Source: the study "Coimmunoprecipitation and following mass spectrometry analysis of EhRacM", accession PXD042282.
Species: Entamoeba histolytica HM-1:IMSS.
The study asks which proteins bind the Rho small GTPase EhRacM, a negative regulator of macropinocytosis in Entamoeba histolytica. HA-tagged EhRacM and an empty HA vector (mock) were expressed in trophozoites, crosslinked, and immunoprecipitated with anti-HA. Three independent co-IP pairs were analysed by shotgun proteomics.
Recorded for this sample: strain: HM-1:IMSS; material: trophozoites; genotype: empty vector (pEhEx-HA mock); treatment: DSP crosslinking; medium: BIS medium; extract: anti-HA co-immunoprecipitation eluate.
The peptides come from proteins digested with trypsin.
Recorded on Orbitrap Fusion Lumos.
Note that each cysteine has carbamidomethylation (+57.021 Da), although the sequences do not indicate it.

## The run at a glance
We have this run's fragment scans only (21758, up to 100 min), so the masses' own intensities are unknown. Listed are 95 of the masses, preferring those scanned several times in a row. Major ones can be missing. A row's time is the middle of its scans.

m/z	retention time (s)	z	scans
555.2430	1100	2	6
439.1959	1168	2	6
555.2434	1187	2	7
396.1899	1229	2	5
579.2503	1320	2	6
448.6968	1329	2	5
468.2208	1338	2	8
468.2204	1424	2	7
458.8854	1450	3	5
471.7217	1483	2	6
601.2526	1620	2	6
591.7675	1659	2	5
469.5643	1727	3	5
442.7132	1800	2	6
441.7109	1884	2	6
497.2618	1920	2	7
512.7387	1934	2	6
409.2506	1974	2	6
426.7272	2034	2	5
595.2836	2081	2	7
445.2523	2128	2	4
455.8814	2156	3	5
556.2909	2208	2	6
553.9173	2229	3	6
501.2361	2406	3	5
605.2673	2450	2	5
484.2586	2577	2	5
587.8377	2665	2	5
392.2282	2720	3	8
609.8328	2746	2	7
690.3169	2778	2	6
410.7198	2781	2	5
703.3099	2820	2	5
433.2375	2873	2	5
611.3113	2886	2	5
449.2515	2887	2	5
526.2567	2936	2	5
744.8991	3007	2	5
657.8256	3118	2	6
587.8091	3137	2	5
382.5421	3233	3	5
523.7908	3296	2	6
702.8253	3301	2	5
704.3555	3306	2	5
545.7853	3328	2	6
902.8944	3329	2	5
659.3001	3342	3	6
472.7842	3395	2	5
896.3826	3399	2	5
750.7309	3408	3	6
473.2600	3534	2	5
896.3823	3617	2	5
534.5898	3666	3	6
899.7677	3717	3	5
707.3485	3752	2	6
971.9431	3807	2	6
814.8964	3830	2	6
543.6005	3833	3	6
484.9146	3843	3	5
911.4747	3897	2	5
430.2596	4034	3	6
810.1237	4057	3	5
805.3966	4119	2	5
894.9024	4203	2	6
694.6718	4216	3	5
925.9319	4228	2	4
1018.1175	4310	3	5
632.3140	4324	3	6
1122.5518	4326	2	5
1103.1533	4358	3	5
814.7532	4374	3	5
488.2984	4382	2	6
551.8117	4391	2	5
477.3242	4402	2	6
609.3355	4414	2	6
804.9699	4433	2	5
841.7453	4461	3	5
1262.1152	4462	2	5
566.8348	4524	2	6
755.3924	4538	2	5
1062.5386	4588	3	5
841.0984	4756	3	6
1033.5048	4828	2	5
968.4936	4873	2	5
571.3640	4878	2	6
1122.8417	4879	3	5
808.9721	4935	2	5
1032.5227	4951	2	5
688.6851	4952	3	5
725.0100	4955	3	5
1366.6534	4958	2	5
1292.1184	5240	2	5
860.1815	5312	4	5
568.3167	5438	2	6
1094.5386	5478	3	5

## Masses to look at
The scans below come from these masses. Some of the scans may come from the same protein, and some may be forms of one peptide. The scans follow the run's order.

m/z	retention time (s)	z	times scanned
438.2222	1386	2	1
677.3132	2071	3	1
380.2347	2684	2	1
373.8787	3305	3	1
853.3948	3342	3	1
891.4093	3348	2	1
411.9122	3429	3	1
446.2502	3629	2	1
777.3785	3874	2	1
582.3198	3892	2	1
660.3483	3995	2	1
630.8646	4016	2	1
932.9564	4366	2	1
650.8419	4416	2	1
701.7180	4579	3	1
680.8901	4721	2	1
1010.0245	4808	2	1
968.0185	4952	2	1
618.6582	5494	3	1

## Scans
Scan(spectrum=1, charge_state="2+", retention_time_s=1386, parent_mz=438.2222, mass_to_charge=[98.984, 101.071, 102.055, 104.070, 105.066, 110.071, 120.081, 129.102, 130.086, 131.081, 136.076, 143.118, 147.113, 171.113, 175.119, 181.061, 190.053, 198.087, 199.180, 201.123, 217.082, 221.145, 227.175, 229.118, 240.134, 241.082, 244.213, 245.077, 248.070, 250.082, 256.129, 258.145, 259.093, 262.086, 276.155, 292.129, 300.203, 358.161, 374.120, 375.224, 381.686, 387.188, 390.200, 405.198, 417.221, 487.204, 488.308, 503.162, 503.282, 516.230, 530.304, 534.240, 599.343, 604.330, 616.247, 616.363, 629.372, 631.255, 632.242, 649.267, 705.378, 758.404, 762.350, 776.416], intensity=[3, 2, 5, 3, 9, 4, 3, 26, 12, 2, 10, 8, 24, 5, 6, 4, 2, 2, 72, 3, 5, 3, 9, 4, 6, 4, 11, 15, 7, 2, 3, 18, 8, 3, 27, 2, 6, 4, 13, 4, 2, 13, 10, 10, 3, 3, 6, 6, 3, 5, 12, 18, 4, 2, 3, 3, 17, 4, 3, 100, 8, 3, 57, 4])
Assigned peaks:
mz,ion
147.113,y1 +K
276.155,y2 +E
405.198,y3 +E
534.240,y4 +E
649.267,y5 +D
762.350,y6 +I
227.175,b2 +II
129.102,y1-H2O
130.086,y1-NH3
258.145,y2-H2O
387.188,y3-H2O
516.230,y4-H2O
631.255,y5-H2O
632.242,y5-NH3
199.180,a2
201.123,int. ID-CO
217.082,int. DE-CO
229.118,int. ID
241.082,int. EE-H2O
245.077,int. DE
259.093,int. EE
358.161,int. IDE
374.120,int. DEE
487.204,int. IDEE
503.162,int. DEEE
102.055,immonium E
Leading candidate: IIDEEEK
ID confidence: almost certain
Other candidates: n/a

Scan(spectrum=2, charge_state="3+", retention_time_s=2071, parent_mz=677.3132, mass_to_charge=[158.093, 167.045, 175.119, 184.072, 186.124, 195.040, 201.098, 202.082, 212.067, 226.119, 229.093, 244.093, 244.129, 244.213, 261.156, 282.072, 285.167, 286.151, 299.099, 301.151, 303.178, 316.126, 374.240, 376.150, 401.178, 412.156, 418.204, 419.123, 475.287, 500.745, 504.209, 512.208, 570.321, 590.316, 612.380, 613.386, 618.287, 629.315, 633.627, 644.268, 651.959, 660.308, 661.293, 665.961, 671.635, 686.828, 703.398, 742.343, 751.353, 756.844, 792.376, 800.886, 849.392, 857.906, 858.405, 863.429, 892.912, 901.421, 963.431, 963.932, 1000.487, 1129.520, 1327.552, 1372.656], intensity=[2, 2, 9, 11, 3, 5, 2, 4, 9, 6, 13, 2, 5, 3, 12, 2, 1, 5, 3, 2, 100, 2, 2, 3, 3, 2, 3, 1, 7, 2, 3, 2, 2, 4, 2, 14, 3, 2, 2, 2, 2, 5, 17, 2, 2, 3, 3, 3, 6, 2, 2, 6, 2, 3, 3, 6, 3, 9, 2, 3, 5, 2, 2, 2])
Assigned peaks:
mz,ion
261.156,y2 +NK
374.240,y3 +L
475.287,y4 +T
590.316,y5 +D
703.398,y6 +I
863.429,y7 +C
1000.487,y8 +H
500.745,y8++
1129.520,y9 +E
629.315,y10++ +K
1372.656,y11 +D
686.828,y11++
751.353,y12++ +E
800.886,y13++ +V
857.906,y14++ +N
901.421,y15++ +S
229.093,b2 +NN
316.126,b3 +S
244.129,y2-NH3
742.343,y12-H2O++
792.376,y13-NH3++
849.392,y14-NH3++
892.912,y15-NH3++
212.067,b2-NH3
299.099,b3-NH3
412.156,b4-H2O
512.208,b5-NH3
201.098,a2
671.635,prec-NH3+++
301.151,int. SNV
858.405,y14++ 13C
Leading candidate: NNSNVEDKEHCIDTLNK
ID confidence: almost certain
Other candidates: n/a

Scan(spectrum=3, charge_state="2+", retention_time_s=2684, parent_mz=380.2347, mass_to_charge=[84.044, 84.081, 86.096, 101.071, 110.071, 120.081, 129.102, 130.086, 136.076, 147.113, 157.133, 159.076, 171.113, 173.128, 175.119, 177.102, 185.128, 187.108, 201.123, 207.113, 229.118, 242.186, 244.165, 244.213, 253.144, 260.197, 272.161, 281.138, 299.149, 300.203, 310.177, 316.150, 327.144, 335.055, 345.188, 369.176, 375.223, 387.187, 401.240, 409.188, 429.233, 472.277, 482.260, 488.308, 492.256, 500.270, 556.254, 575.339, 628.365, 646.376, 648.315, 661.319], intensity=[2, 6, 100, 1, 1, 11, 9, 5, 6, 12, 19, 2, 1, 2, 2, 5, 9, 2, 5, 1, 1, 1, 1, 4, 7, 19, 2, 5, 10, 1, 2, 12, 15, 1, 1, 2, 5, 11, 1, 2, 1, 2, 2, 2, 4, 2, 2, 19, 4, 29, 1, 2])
Assigned peaks:
mz,ion
147.113,y1 +K
260.197,y2 +I
375.223,y3 +D
488.308,y4 +L
575.339,y5 +S
646.376,y6 +A
185.128,b2 +IA
272.161,b3 +S
500.270,b5 +LD
129.102,y1-H2O
130.086,y1-NH3
242.186,y2-H2O
628.365,y6-H2O
482.260,b5-H2O
157.133,a2
244.165,a3
472.277,a5
159.076,int. AS
173.128,int. SL-CO
201.123,int. SL
229.118,int. LD
316.150,int. SLD
387.187,int. ASLD
429.233,int. SLDI
84.081,immonium K-NH3
86.096,immonium L/I
Leading candidate: IASLDIK
ID confidence: almost certain
Other candidates: n/a

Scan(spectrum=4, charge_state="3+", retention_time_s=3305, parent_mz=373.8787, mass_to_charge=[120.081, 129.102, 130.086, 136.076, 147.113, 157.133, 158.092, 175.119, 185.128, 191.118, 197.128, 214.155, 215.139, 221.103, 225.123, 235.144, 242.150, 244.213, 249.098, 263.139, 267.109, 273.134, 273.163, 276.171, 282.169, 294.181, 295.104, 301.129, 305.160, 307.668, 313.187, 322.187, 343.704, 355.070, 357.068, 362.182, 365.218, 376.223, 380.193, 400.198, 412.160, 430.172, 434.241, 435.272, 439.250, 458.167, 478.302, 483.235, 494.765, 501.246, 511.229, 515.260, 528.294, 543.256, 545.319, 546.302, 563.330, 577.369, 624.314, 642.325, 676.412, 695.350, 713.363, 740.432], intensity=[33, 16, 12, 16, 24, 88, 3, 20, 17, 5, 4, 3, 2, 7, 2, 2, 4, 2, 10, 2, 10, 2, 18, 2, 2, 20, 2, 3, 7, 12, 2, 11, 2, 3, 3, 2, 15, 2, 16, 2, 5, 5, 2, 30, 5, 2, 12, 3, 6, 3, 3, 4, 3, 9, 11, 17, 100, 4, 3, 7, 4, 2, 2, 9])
Assigned peaks:
mz,ion
147.113,y1 +K
294.181,y2 +F
365.218,y3 +A
478.302,y4 +L
577.369,y5 +V
740.432,y6 +Y
439.250,y7++ +H
380.193,b3 +LEH
543.256,b4 +Y
642.325,b5 +V
129.102,y1-H2O
130.086,y1-NH3
276.171,y2-H2O
494.765,y8-H2O++
225.123,b2-H2O
362.182,b3-H2O
624.314,b5-H2O
215.139,a2
515.260,a4
376.223,int. YVL
400.198,int. HYV
412.160,int. EHY-H2O
430.172,int. EHY
120.081,immonium F
136.076,immonium Y
Leading candidate: LEHYVLAFK
ID confidence: almost certain
Other candidates: n/a

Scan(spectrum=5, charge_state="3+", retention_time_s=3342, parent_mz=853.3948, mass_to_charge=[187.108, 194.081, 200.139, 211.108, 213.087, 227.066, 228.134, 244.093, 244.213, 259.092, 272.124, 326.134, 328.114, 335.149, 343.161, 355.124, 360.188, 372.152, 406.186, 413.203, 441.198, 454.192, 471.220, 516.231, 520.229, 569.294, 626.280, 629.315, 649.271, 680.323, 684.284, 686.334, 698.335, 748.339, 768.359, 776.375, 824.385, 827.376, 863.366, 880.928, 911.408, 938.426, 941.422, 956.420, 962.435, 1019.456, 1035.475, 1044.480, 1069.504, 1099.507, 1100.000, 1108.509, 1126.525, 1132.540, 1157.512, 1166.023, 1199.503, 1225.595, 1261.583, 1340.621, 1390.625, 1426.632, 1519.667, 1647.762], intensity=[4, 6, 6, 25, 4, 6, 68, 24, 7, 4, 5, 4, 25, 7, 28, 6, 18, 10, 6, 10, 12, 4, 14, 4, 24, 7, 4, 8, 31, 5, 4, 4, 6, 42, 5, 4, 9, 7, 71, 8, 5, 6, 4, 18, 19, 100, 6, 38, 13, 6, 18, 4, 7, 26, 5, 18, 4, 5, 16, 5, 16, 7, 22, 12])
Assigned peaks:
mz,ion
335.149,y2 +CR
406.186,y3 +A
520.229,y4 +N
649.271,y5 +E
748.339,y6 +V
863.366,y7 +D
962.435,y8 +V
1019.456,y9 +G
1132.540,y10 +I
1261.583,y11 +E
1390.625,y12 +E
1519.667,y13 +E
1647.762,y14 +K
824.385,y14++
880.928,y15++ +I
1044.480,y18++ +PDD
1108.509,y19++ +Q
1166.023,y20++ +D
228.134,b2 +VQ
343.161,b3 +D
471.220,b4 +Q
911.408,b8
1426.632,b12
1035.475,y18-H2O++
1099.507,y19-H2O++
1100.000,y19-NH3++
1157.512,y20-NH3++
211.108,b2-NH3
326.134,b3-NH3
454.192,b4-NH3
200.139,a2
213.087,int. PD
244.093,int. QD
259.092,int. EE
272.124,int. GVD
328.114,int. PDD
372.152,int. QDQ
441.198,int. PDDI
516.231,int. KEEE
569.294,int. PDDIK
698.335,int. PDDIKE
Leading candidate: VQDQPDDIKEEEIGVDVENACR
ID confidence: almost certain
Other candidates: n/a

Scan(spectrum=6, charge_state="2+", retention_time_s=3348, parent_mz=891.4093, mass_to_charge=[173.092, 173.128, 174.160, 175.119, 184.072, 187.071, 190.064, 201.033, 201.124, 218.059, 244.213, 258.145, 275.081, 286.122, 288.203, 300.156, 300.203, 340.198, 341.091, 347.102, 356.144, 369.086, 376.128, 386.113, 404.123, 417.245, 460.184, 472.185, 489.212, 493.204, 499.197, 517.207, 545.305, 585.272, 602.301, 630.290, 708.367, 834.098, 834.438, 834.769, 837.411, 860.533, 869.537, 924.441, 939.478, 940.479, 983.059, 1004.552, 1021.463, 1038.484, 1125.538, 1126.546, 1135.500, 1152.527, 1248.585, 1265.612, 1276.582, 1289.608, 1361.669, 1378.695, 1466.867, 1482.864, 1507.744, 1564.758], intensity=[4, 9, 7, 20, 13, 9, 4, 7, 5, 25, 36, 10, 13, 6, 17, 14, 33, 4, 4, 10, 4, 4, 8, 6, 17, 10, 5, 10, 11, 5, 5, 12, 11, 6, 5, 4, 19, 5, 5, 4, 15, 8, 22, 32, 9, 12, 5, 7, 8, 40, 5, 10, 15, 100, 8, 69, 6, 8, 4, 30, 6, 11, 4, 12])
Assigned peaks:
mz,ion
175.119,y1 +R
288.203,y2 +I
417.245,y3 +E
545.305,y4 +Q
708.367,y5 +Y
837.411,y6 +E
924.441,y7 +S
1038.484,y8 +N
1152.527,y9 +N
1265.612,y10 +L
1378.695,y11 +L
1507.744,y12 +E
1564.758,y13 +G
218.059,b2 +GC
275.081,b3 +G
404.123,b4 +E
517.207,b5 +L
630.290,b6 +L
1021.463,y8-NH3
1135.500,y9-NH3
1248.585,y10-NH3
1361.669,y11-NH3
386.113,b4-H2O
499.197,b5-H2O
190.064,a2
376.128,a4
489.212,a5
602.301,a6
187.071,int. GE
300.156,int. GEL
347.102,int. CGE
460.184,int. CGEL
Leading candidate: GCGELLNNSEYQEIR
ID confidence: almost certain
Other candidates: n/a

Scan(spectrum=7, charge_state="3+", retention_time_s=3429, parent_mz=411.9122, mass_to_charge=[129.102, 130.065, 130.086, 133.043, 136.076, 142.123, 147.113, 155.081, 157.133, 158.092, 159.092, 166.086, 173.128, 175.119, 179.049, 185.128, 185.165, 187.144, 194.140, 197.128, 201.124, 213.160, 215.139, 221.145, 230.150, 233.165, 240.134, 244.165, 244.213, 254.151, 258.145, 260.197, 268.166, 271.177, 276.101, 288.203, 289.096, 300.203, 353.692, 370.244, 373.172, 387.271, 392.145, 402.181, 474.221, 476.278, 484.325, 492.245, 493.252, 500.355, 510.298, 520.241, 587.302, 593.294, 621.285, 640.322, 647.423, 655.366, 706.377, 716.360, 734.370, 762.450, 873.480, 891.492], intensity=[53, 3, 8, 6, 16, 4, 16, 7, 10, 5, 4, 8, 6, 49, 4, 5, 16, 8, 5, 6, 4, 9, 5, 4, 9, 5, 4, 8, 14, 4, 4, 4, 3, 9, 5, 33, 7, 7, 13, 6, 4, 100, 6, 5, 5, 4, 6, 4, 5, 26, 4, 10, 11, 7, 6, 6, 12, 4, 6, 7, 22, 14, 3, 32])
Assigned peaks:
mz,ion
175.119,y1 +R
288.203,y2 +I
387.271,y3 +V
194.140,y3++
500.355,y4 +I
647.423,y5 +F
762.450,y6 +D
891.492,y7 +E
510.298,y8++ +K
215.139,b2 +LT
587.302,b5 +KED
734.370,b6 +F
158.092,y1-NH3
271.177,y2-NH3
370.244,y3-NH3
873.480,y7-H2O
197.128,b2-H2O
716.360,b6-H2O
187.144,a2
706.377,a6
185.165,int. IV-CO
213.160,int. IV
230.150,int. TK
240.134,int. KE-H2O
258.145,int. KE
373.172,int. KED
392.145,int. EDF
474.221,int. TKED
520.241,int. KEDF
Leading candidate: LTKEDFIVIR
ID confidence: almost certain
Other candidates: n/a

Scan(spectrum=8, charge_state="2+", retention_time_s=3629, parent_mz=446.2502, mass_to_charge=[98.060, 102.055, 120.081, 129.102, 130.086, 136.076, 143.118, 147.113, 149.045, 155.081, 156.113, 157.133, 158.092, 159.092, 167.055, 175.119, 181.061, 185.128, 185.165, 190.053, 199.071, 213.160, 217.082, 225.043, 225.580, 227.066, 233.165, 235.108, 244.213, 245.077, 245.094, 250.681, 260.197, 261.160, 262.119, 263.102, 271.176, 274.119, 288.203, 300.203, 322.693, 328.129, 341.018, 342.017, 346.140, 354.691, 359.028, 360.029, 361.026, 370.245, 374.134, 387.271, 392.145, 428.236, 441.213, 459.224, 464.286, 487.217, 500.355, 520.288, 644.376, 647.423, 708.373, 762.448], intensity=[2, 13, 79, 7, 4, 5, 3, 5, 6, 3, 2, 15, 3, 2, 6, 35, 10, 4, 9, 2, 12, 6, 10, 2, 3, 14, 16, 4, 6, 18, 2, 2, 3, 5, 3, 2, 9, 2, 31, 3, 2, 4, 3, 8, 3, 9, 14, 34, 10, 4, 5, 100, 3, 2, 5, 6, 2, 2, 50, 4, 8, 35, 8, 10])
Relative to scan 7, this peptide measures about 342.23 Da lighter. Recurring here: that scan's y1, y2, y3, y4, y5 and y6. Moved by the same mass: that scan's b5 to 245.077 (b2 here), b6 to 392.145 (b3 here).
Assigned peaks:
mz,ion
175.119,y1 +R
288.203,y2 +I
387.271,y3 +V
500.355,y4 +I
250.681,y4++
647.423,y5 +F
762.448,y6 +D
245.077,b2 +ED
392.145,b3 +F
158.092,y1-NH3
271.176,y2-NH3
370.245,y3-NH3
227.066,b2-H2O
374.134,b3-H2O
487.217,b4-H2O
102.055,a1
217.082,a2
185.165,int. IV-CO
213.160,int. IV
233.165,int. FI-CO
235.108,int. DF-CO
261.160,int. FI
263.102,int. DF
120.081,immonium F
Leading candidate: EDFIVIR
ID confidence: almost certain
Other candidates: n/a

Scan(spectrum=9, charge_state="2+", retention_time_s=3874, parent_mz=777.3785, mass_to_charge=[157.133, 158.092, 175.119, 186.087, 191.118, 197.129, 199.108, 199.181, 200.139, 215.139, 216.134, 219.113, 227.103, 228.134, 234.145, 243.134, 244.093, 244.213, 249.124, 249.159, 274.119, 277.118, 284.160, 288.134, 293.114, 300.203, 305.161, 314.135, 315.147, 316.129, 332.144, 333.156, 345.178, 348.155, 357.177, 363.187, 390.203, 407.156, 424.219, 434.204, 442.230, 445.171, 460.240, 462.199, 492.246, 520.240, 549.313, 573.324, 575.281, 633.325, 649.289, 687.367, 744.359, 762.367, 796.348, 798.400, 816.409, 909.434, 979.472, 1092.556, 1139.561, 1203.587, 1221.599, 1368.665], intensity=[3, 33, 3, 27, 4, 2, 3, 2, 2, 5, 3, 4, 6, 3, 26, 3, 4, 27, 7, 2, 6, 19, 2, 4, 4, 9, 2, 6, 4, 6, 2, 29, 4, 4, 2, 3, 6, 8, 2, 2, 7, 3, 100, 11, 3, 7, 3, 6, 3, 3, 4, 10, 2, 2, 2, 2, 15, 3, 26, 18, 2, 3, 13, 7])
Assigned peaks:
mz,ion
234.145,y2 +SK
363.187,y3 +E
460.240,y4 +P
573.324,y5 +I
687.367,y6 +N
816.409,y7 +E
979.472,y8 +Y
1092.556,y9 +L
1221.599,y10 +E
1368.665,y11 +F
186.087,b2 +NA
333.156,b3 +F
462.199,b4 +E
575.281,b5 +L
216.134,y2-H2O
345.178,y3-H2O
442.230,y4-H2O
798.400,y7-H2O
1203.587,y10-H2O
315.147,b3-H2O
316.129,b3-NH3
445.171,b4-NH3
158.092,a2
305.161,a3
434.204,a4
191.118,int. AF-CO
199.108,int. PE-CO
200.139,int. NI-CO
215.139,int. EL-CO
219.113,int. AF
227.103,int. PE
228.134,int. NI
243.134,int. EL
244.093,int. EN
249.124,int. FE-CO
277.118,int. FE
293.114,int. YE
314.135,int. PES
348.155,int. AFE
357.177,int. ENI
390.203,int. FEL
407.156,int. YEN
520.240,int. LYEN
Leading candidate: NAFELYENIPESK
ID confidence: almost certain
Other candidates: n/a

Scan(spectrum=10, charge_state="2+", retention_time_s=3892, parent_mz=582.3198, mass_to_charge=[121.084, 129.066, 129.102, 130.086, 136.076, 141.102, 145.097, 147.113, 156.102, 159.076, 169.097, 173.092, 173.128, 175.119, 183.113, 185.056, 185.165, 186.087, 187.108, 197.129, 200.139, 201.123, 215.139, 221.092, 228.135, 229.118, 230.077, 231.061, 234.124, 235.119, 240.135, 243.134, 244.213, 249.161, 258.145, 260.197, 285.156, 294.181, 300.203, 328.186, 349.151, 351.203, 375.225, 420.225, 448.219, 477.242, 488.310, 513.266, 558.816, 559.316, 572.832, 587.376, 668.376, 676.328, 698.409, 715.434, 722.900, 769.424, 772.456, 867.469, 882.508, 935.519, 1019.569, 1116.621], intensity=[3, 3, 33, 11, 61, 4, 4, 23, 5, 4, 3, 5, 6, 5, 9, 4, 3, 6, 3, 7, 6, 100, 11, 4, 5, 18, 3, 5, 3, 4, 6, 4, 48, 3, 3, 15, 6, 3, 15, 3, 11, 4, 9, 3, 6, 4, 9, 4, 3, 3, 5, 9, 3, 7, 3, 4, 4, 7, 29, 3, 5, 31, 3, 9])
Assigned peaks:
mz,ion
147.113,y1 +K
260.197,y2 +I
375.225,y3 +D
488.310,y4 +I
587.376,y5 +V
715.434,y6 +Q
772.456,y7 +G
935.519,y8 +Y
229.118,b2 +DI
676.328,b6
129.102,y1-H2O
130.086,y1-NH3
698.409,y6-NH3
201.123,a2
186.087,int. GQ
200.139,int. QV-CO
221.092,int. YG
228.135,int. QV
285.156,int. GQV
328.186,int. VID
349.151,int. YGQ
448.219,int. YGQV
136.076,immonium Y
Leading candidate: DIYGQVIDIK
ID confidence: almost certain
Other candidates: n/a

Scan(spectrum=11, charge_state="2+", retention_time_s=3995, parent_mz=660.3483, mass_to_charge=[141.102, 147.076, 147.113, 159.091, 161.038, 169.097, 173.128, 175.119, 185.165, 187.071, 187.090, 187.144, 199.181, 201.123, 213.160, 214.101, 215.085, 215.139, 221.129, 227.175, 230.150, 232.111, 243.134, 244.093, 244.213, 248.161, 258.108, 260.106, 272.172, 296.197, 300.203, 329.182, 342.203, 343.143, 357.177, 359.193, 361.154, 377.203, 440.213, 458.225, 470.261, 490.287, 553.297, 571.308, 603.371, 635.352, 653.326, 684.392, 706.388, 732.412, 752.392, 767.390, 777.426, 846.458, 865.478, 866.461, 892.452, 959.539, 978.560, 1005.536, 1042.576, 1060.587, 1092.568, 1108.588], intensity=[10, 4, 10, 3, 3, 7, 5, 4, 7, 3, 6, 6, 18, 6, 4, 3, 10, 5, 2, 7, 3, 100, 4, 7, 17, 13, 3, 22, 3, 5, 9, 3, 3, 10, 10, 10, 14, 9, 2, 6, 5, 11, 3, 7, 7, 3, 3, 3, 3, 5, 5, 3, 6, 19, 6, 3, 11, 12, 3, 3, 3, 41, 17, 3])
Assigned peaks:
mz,ion
147.113,y1 +K
248.161,y2 +T
377.203,y3 +E
490.287,y4 +I
603.371,y5 +L
732.412,y6 +E
846.458,y7 +N
959.539,y8 +L
1060.587,y9 +T
260.106,b2 +CV
361.154,b3 +T
230.150,y2-H2O
359.193,y3-H2O
1042.576,y9-H2O
343.143,b3-H2O
232.111,a2
173.128,int. VT-CO
187.144,int. TL-CO
201.123,int. VT
215.139,int. TL
243.134,int. EL
244.093,int. NE
329.182,int. TLN
357.177,int. LNE
458.225,int. TLNE
470.261,int. LNEL
Leading candidate: CVTLNELIETK
ID confidence: almost certain
Other candidates: n/a
Further peaks fit a co-eluting peptide: LISIDAATYVPR (2+), giving y1 175.119, b2 227.175, y2 272.172, y5 635.352, b7 684.392, y6 706.388, y7 777.426, y8 892.452, y9 1005.536, y10 1092.568

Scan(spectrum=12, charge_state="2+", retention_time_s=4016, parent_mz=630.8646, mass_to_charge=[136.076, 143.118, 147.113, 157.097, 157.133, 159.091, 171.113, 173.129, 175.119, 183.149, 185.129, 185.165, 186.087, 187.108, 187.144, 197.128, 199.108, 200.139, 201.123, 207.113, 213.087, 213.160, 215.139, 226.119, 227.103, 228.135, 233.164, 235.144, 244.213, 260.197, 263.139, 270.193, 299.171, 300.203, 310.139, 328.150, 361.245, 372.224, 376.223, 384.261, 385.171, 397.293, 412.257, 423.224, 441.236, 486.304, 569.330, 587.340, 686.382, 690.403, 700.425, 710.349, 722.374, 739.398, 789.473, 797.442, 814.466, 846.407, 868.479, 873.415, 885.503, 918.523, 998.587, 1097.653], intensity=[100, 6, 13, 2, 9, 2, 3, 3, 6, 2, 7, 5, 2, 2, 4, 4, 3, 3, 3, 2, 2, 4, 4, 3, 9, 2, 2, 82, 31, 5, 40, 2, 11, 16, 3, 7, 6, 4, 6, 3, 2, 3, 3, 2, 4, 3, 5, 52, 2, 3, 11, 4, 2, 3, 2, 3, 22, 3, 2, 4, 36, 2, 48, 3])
Assigned peaks:
mz,ion
147.113,y1 +K
260.197,y2 +L
361.245,y3 +T
587.340,y5 +PE
700.425,y6 +L
814.466,y7 +N
885.503,y8 +A
998.587,y9 +L
1097.653,y10 +V
263.139,b2 +YV
376.223,b3 +L
569.330,y5-H2O
797.442,y7-NH3
868.479,y8-NH3
235.144,a2
157.133,int. LA-CO
185.129,int. LA
185.165,int. VL-CO
186.087,int. AN
187.144,int. TL-CO
197.128,int. TL-H2O
199.108,int. PE-CO
200.139,int. NL-CO
213.160,int. VL
215.139,int. TL
227.103,int. PE
228.135,int. NL
299.171,int. LAN
310.139,int. PET-H2O
328.150,int. PET
412.257,int. LANL
441.236,int. LPET
136.076,immonium Y
Leading candidate: YVLANLPETLK
ID confidence: almost certain
Other candidates: n/a

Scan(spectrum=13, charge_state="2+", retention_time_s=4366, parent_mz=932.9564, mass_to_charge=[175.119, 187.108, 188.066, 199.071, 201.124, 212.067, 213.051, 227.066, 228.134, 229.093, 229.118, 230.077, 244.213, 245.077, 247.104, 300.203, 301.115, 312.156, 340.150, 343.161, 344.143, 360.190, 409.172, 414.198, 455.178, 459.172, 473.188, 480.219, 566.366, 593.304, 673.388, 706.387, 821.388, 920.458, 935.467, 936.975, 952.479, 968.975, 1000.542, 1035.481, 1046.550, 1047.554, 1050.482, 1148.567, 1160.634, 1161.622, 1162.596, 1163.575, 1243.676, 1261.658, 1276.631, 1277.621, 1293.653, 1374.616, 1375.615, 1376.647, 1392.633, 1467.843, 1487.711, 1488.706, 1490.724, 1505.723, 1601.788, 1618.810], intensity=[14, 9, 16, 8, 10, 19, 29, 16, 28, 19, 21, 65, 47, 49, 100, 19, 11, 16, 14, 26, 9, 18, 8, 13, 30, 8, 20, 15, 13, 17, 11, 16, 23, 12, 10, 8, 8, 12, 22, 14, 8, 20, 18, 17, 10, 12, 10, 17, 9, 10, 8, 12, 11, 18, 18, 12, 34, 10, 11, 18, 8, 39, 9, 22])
Assigned peaks:
mz,ion
247.104,y2 +NN
360.190,y3 +I
952.479,y8
1293.653,y11 +NNI
245.077,b2 +ED
473.188,b4 +ID
1050.482,b9
1163.575,b10 +L
1277.621,b11 +N
1392.633,b12 +D
1505.723,b13 +L
1618.810,b14 +I
229.093,y2-H2O
230.077,y2-NH3
343.161,y3-NH3
935.467,y8-NH3
1047.554,y9-H2O
1162.596,y10-NH3
1276.631,y11-NH3
1490.724,y13-NH3
227.066,b2-H2O
340.150,b3-H2O
455.178,b4-H2O
1374.616,b12-H2O
1375.615,b12-NH3
1487.711,b13-H2O
1488.706,b13-NH3
1601.788,b14-NH3
201.124,int. DI-CO
228.134,int. NI
229.118,int. DI
344.143,int. DID
480.219,int. HLND
Leading candidate: EDIDVNNIHLNDLINN
ID confidence: almost certain
Other candidates: n/a

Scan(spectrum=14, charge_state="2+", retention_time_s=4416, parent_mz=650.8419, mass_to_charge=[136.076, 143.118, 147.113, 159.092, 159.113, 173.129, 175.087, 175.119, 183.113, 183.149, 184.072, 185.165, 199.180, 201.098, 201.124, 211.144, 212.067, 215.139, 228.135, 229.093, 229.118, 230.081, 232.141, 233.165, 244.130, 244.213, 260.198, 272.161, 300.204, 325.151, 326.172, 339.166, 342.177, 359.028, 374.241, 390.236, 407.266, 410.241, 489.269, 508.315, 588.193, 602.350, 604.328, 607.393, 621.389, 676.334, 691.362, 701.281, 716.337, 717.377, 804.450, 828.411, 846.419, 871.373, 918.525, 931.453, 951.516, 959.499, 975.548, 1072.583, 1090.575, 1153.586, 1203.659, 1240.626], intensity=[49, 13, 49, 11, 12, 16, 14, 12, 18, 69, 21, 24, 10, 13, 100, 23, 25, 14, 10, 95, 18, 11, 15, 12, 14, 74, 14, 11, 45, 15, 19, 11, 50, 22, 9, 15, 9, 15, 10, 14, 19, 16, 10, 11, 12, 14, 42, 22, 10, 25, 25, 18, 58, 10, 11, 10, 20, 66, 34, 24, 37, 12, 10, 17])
Assigned peaks:
mz,ion
147.113,y1 +K
260.198,y2 +L
374.241,y3 +N
489.269,y4 +D
602.350,y5 +L
717.377,y6 +D
846.419,y7 +E
959.499,y8 +I
1072.583,y9 +L
229.093,b2 +NN
342.177,b3 +L
828.411,y7-H2O
212.067,b2-NH3
325.151,b3-NH3
201.098,a2
Leading candidate: NNLIEDLDNLK
ID confidence: almost certain
Other candidates: n/a

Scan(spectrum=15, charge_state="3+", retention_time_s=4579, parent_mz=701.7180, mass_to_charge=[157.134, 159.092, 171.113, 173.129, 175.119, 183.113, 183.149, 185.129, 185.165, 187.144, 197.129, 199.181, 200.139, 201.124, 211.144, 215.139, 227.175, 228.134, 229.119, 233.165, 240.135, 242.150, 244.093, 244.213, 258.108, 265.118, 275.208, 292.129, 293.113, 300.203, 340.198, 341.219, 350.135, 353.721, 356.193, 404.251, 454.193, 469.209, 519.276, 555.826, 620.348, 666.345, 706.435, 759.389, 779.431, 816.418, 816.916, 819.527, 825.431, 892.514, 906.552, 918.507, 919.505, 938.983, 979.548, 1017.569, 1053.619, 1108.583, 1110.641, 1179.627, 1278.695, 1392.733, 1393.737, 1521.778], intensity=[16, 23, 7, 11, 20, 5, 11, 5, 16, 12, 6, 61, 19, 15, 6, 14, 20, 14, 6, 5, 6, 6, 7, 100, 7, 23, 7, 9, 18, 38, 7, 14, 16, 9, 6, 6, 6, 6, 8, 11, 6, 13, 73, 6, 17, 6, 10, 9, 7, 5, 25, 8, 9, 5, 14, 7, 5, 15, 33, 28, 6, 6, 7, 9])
Assigned peaks:
mz,ion
275.208,y2 +KK
404.251,y3 +E
519.276,y4 +D
666.345,y5 +F
779.431,y6 +L
892.514,y7 +I
979.548,y8 +S
1108.583,y9 +E
1179.627,y10 +A
1278.695,y11 +V
1392.733,y12 +N
1521.778,y13 +E
938.983,y16++ +NLQ
227.175,b2 +LI
341.219,b3 +N
816.418,y14-H2O++
816.916,y14-NH3++
199.181,a2
356.193,int. NLQ
1393.737,y12 13C
Leading candidate: LINLQENVAESILFDEKK
ID confidence: almost certain
Other candidates: n/a

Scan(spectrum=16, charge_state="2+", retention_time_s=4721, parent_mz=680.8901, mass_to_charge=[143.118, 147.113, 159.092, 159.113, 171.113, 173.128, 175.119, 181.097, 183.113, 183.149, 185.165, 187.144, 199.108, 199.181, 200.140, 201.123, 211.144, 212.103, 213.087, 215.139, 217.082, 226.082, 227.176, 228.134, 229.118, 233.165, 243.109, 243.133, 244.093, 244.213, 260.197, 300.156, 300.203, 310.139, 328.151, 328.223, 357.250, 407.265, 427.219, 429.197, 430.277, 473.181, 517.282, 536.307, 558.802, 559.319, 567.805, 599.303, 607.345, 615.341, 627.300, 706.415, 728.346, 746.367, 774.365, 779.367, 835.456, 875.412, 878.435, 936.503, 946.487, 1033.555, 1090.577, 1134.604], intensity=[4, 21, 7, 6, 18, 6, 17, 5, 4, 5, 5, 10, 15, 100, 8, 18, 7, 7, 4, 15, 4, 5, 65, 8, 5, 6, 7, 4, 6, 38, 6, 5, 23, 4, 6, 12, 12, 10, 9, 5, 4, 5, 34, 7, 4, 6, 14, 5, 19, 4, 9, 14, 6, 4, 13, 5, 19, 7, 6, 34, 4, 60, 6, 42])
Assigned peaks:
mz,ion
147.113,y1 +K
260.197,y2 +I
407.265,y3 +F
536.307,y4 +E
607.345,y5 +A
706.415,y6 +V
835.456,y7 +E
936.503,y8 +T
1033.555,y9 +P
517.282,y9++
1134.604,y10 +T
567.805,y10++
227.176,b2 +II
328.223,b3 +T
558.802,y10-H2O++
615.341,y11-H2O++
199.181,a2
143.118,int. VA-CO
171.113,int. VA
181.097,int. TP-H2O
187.144,int. IT-CO
199.108,int. TP
201.123,int. EV-CO
215.139,int. IT
229.118,int. EV
300.156,int. TPT
310.139,int. PTE-H2O
328.151,int. PTE
427.219,int. PTEV
429.197,int. TPTE
627.300,int. PTEVAE
Leading candidate: IITPTEVAEFIK
ID confidence: almost certain
Other candidates: n/a

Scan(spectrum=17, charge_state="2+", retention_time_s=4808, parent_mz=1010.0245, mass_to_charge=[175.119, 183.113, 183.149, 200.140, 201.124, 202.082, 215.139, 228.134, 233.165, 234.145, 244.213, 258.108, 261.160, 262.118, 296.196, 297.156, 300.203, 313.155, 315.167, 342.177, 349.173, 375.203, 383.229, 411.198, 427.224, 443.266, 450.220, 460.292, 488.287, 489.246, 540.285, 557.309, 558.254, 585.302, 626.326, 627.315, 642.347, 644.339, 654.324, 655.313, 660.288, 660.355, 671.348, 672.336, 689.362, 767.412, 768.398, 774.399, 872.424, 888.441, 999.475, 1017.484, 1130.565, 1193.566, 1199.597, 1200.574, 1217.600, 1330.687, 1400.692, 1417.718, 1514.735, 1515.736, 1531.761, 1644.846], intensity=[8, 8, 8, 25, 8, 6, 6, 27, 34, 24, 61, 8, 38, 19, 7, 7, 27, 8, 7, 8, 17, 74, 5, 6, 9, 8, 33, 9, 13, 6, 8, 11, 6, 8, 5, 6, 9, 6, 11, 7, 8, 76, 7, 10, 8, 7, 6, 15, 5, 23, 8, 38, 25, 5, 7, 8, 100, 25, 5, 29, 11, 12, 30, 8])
Assigned peaks:
mz,ion
234.145,y2 +SK
349.173,y3 +D
450.220,y4 +T
660.355,y6 +PI
774.399,y7 +N
888.441,y8 +N
1017.484,y9 +E
1130.565,y10 +I
1217.600,y11 +S
1330.687,y12 +I
1417.718,y13 +S
1531.761,y14 +N
1644.846,y15 +L
261.160,b2 +LF
375.203,b3 +N
488.287,b4 +L
689.362,b6 +NS
642.347,y6-H2O
999.475,y9-H2O
1199.597,y11-H2O
1200.574,y11-NH3
1400.692,y13-NH3
1514.735,y14-NH3
585.302,b5-NH3
671.348,b6-H2O
672.336,b6-NH3
233.165,a2
460.292,a4
183.113,int. SI-H2O
200.140,int. NL-CO
201.124,int. SI
202.082,int. NS
215.139,int. IT
228.134,int. NL
262.118,int. FN
297.156,int. LNS-H2O
315.167,int. LNS
342.177,int. NLN
489.246,int. FNLN
1515.736,y14-NH3 13C
Leading candidate: LFNLNSISIENNPITDSK
ID confidence: almost certain
Other candidates: n/a

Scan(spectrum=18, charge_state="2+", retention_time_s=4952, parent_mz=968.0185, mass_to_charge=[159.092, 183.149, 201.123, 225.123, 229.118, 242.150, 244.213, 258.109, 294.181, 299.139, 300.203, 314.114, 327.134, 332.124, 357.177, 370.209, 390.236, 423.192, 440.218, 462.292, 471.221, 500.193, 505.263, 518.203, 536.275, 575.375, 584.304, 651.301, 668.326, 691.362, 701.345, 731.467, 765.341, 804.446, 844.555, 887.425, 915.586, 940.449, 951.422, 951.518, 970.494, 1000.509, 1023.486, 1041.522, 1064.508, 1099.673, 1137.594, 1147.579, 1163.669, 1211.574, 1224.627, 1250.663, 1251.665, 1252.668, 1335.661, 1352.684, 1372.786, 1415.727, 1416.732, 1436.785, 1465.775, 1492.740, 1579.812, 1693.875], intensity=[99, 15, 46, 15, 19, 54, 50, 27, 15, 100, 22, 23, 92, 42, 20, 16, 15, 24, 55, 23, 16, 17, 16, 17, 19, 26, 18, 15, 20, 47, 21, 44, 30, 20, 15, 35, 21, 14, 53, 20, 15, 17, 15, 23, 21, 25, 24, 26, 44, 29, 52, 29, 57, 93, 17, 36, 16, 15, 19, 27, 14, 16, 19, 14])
Assigned peaks:
mz,ion
462.292,y4
575.375,y5 +L
731.467,y7 +GV
844.555,y8 +I
915.586,y9 +A
1163.669,y11 +TM[Oxidation]
1436.785,y13 +CI
1693.875,y15 +QE
242.150,b2 +IQ
370.209,b3 +Q
1099.673,y11-CH4SO
1372.786,y13-CH4SO
225.123,b2-NH3
Leading candidate: IQQECITM[Oxidation]AIGVLTTLK
ID confidence: almost certain
Other candidates: n/a
Further peaks fit a co-eluting peptide: DLQNLQSWFISVDKDK (2+), giving b2 229.118, b3 357.177, y3 390.236, b4 471.221, y4 505.263, b5 584.304, y6 691.362, y7 804.446, y8 951.518, y9 1137.594, y10 1224.627, y11 1352.684, y12 1465.775, y13 1579.812

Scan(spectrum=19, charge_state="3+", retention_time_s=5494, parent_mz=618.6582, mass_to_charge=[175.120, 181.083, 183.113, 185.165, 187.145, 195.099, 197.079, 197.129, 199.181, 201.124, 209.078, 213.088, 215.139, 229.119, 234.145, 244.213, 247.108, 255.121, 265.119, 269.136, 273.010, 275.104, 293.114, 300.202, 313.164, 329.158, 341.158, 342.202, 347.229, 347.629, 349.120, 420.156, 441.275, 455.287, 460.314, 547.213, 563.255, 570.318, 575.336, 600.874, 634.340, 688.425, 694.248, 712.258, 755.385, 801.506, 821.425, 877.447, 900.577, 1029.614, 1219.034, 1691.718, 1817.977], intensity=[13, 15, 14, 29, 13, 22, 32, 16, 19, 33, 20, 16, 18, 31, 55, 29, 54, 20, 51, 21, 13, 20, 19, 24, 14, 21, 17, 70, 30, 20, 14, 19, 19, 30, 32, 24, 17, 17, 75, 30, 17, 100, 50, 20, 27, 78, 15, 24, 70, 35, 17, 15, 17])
Assigned peaks:
mz,ion
234.145,y2 +SK
347.229,y3 +I
460.314,y4 +L
575.336,y5 +D
688.425,y6 +I
801.506,y7 +I
900.577,y8 +V
1029.614,y9 +E
293.114,b2 +EY
712.258,b6
275.104,b2-H2O
547.213,b5-H2O
694.248,b6-H2O
265.119,a2
183.113,int. IS-H2O
201.124,int. IS
229.119,int. EV
342.202,int. LEV
349.120,int. SNM[Oxidation]
420.156,int. ASNM[Oxidation]
455.287,int. LEVI
Leading candidate: EYASNM[Oxidation]LEVIIDLISK
ID confidence: almost certain
Other candidates: n/a

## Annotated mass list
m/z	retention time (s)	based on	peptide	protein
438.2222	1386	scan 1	IIDEEEK	Vacuolar protein sorting 35 (A0A8U0WP17)
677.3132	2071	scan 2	NNSNVEDKEHCIDTLNK	Vacuolar protein sorting 35 (A0A8U0WP17)
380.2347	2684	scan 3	IASLDIK	Vacuolar protein sorting 35 (A0A8U0WP17)
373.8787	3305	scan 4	LEHYVLAFK	Vacuolar protein sorting 35 (A0A8U0WP17)
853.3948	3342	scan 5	VQDQPDDIKEEEIGVDVENACR	Vacuolar protein sorting 35 (A0A8U0WP17)
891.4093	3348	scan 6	GCGELLNNSEYQEIR	Paxillin, putative (C4LTU2)
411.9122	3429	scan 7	LTKEDFIVIR	Vacuolar protein sorting 35 (A0A8U0WP17)
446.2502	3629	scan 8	EDFIVIR	Vacuolar protein sorting 35 (A0A8U0WP17)
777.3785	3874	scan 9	NAFELYENIPESK	Vacuolar protein sorting 35 (A0A8U0WP17)
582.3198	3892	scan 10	DIYGQVIDIK	Paxillin, putative (C4LTU2)
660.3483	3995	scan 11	CVTLNELIETK	Vacuolar protein sorting 35 (A0A8U0WP17)
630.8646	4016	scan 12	YVLANLPETLK	Leucine-rich repeat containing protein (C4LU12)
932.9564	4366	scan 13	EDIDVNNIHLNDLINN	Leucine-rich repeat containing protein (C4LU12)
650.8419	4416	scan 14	NNLIEDLDNLK	Leucine-rich repeat containing protein (C4LU12)
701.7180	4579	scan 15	LINLQENVAESILFDEKK	Leucine-rich repeat containing protein (C4LU12)
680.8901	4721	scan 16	IITPTEVAEFIK	Leucine-rich repeat containing protein (C4LU12)
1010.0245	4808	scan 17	LFNLNSISIENNPITDSK	Leucine-rich repeat containing protein (C4LU12)
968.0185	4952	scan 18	IQQECITM[Oxidation]AIGVLTTLK	Vacuolar protein sorting 35 (A0A8U0WP17)
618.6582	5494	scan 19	EYASNM[Oxidation]LEVIIDLISK	Vacuolar protein sorting 35 (A0A8U0WP17)

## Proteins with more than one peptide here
- Scans 1, 2, 3, 4, 5, 7, 8, 9, 11, 18 and 19: 11 peptides of Vacuolar protein sorting 35 (EHI_002990, A0A8U0WP17). These scans cover residues 441-489, 557-565, 588-627, 650-673 and 681-687 of its 757 residues.
- Scans 6 and 10: 2 peptides of Paxillin, putative (EHI_050720, C4LTU2). These scans cover residues 34-48 and 74-83 of its 251 residues.
- Scans 12, 13, 14, 15, 16 and 17: 6 peptides of Leucine-rich repeat containing protein (EHI_068190, C4LU12). These scans cover residues 134-144, 148-165, 267-277, 283-300, 325-336 and 399-414 of its 414 residues.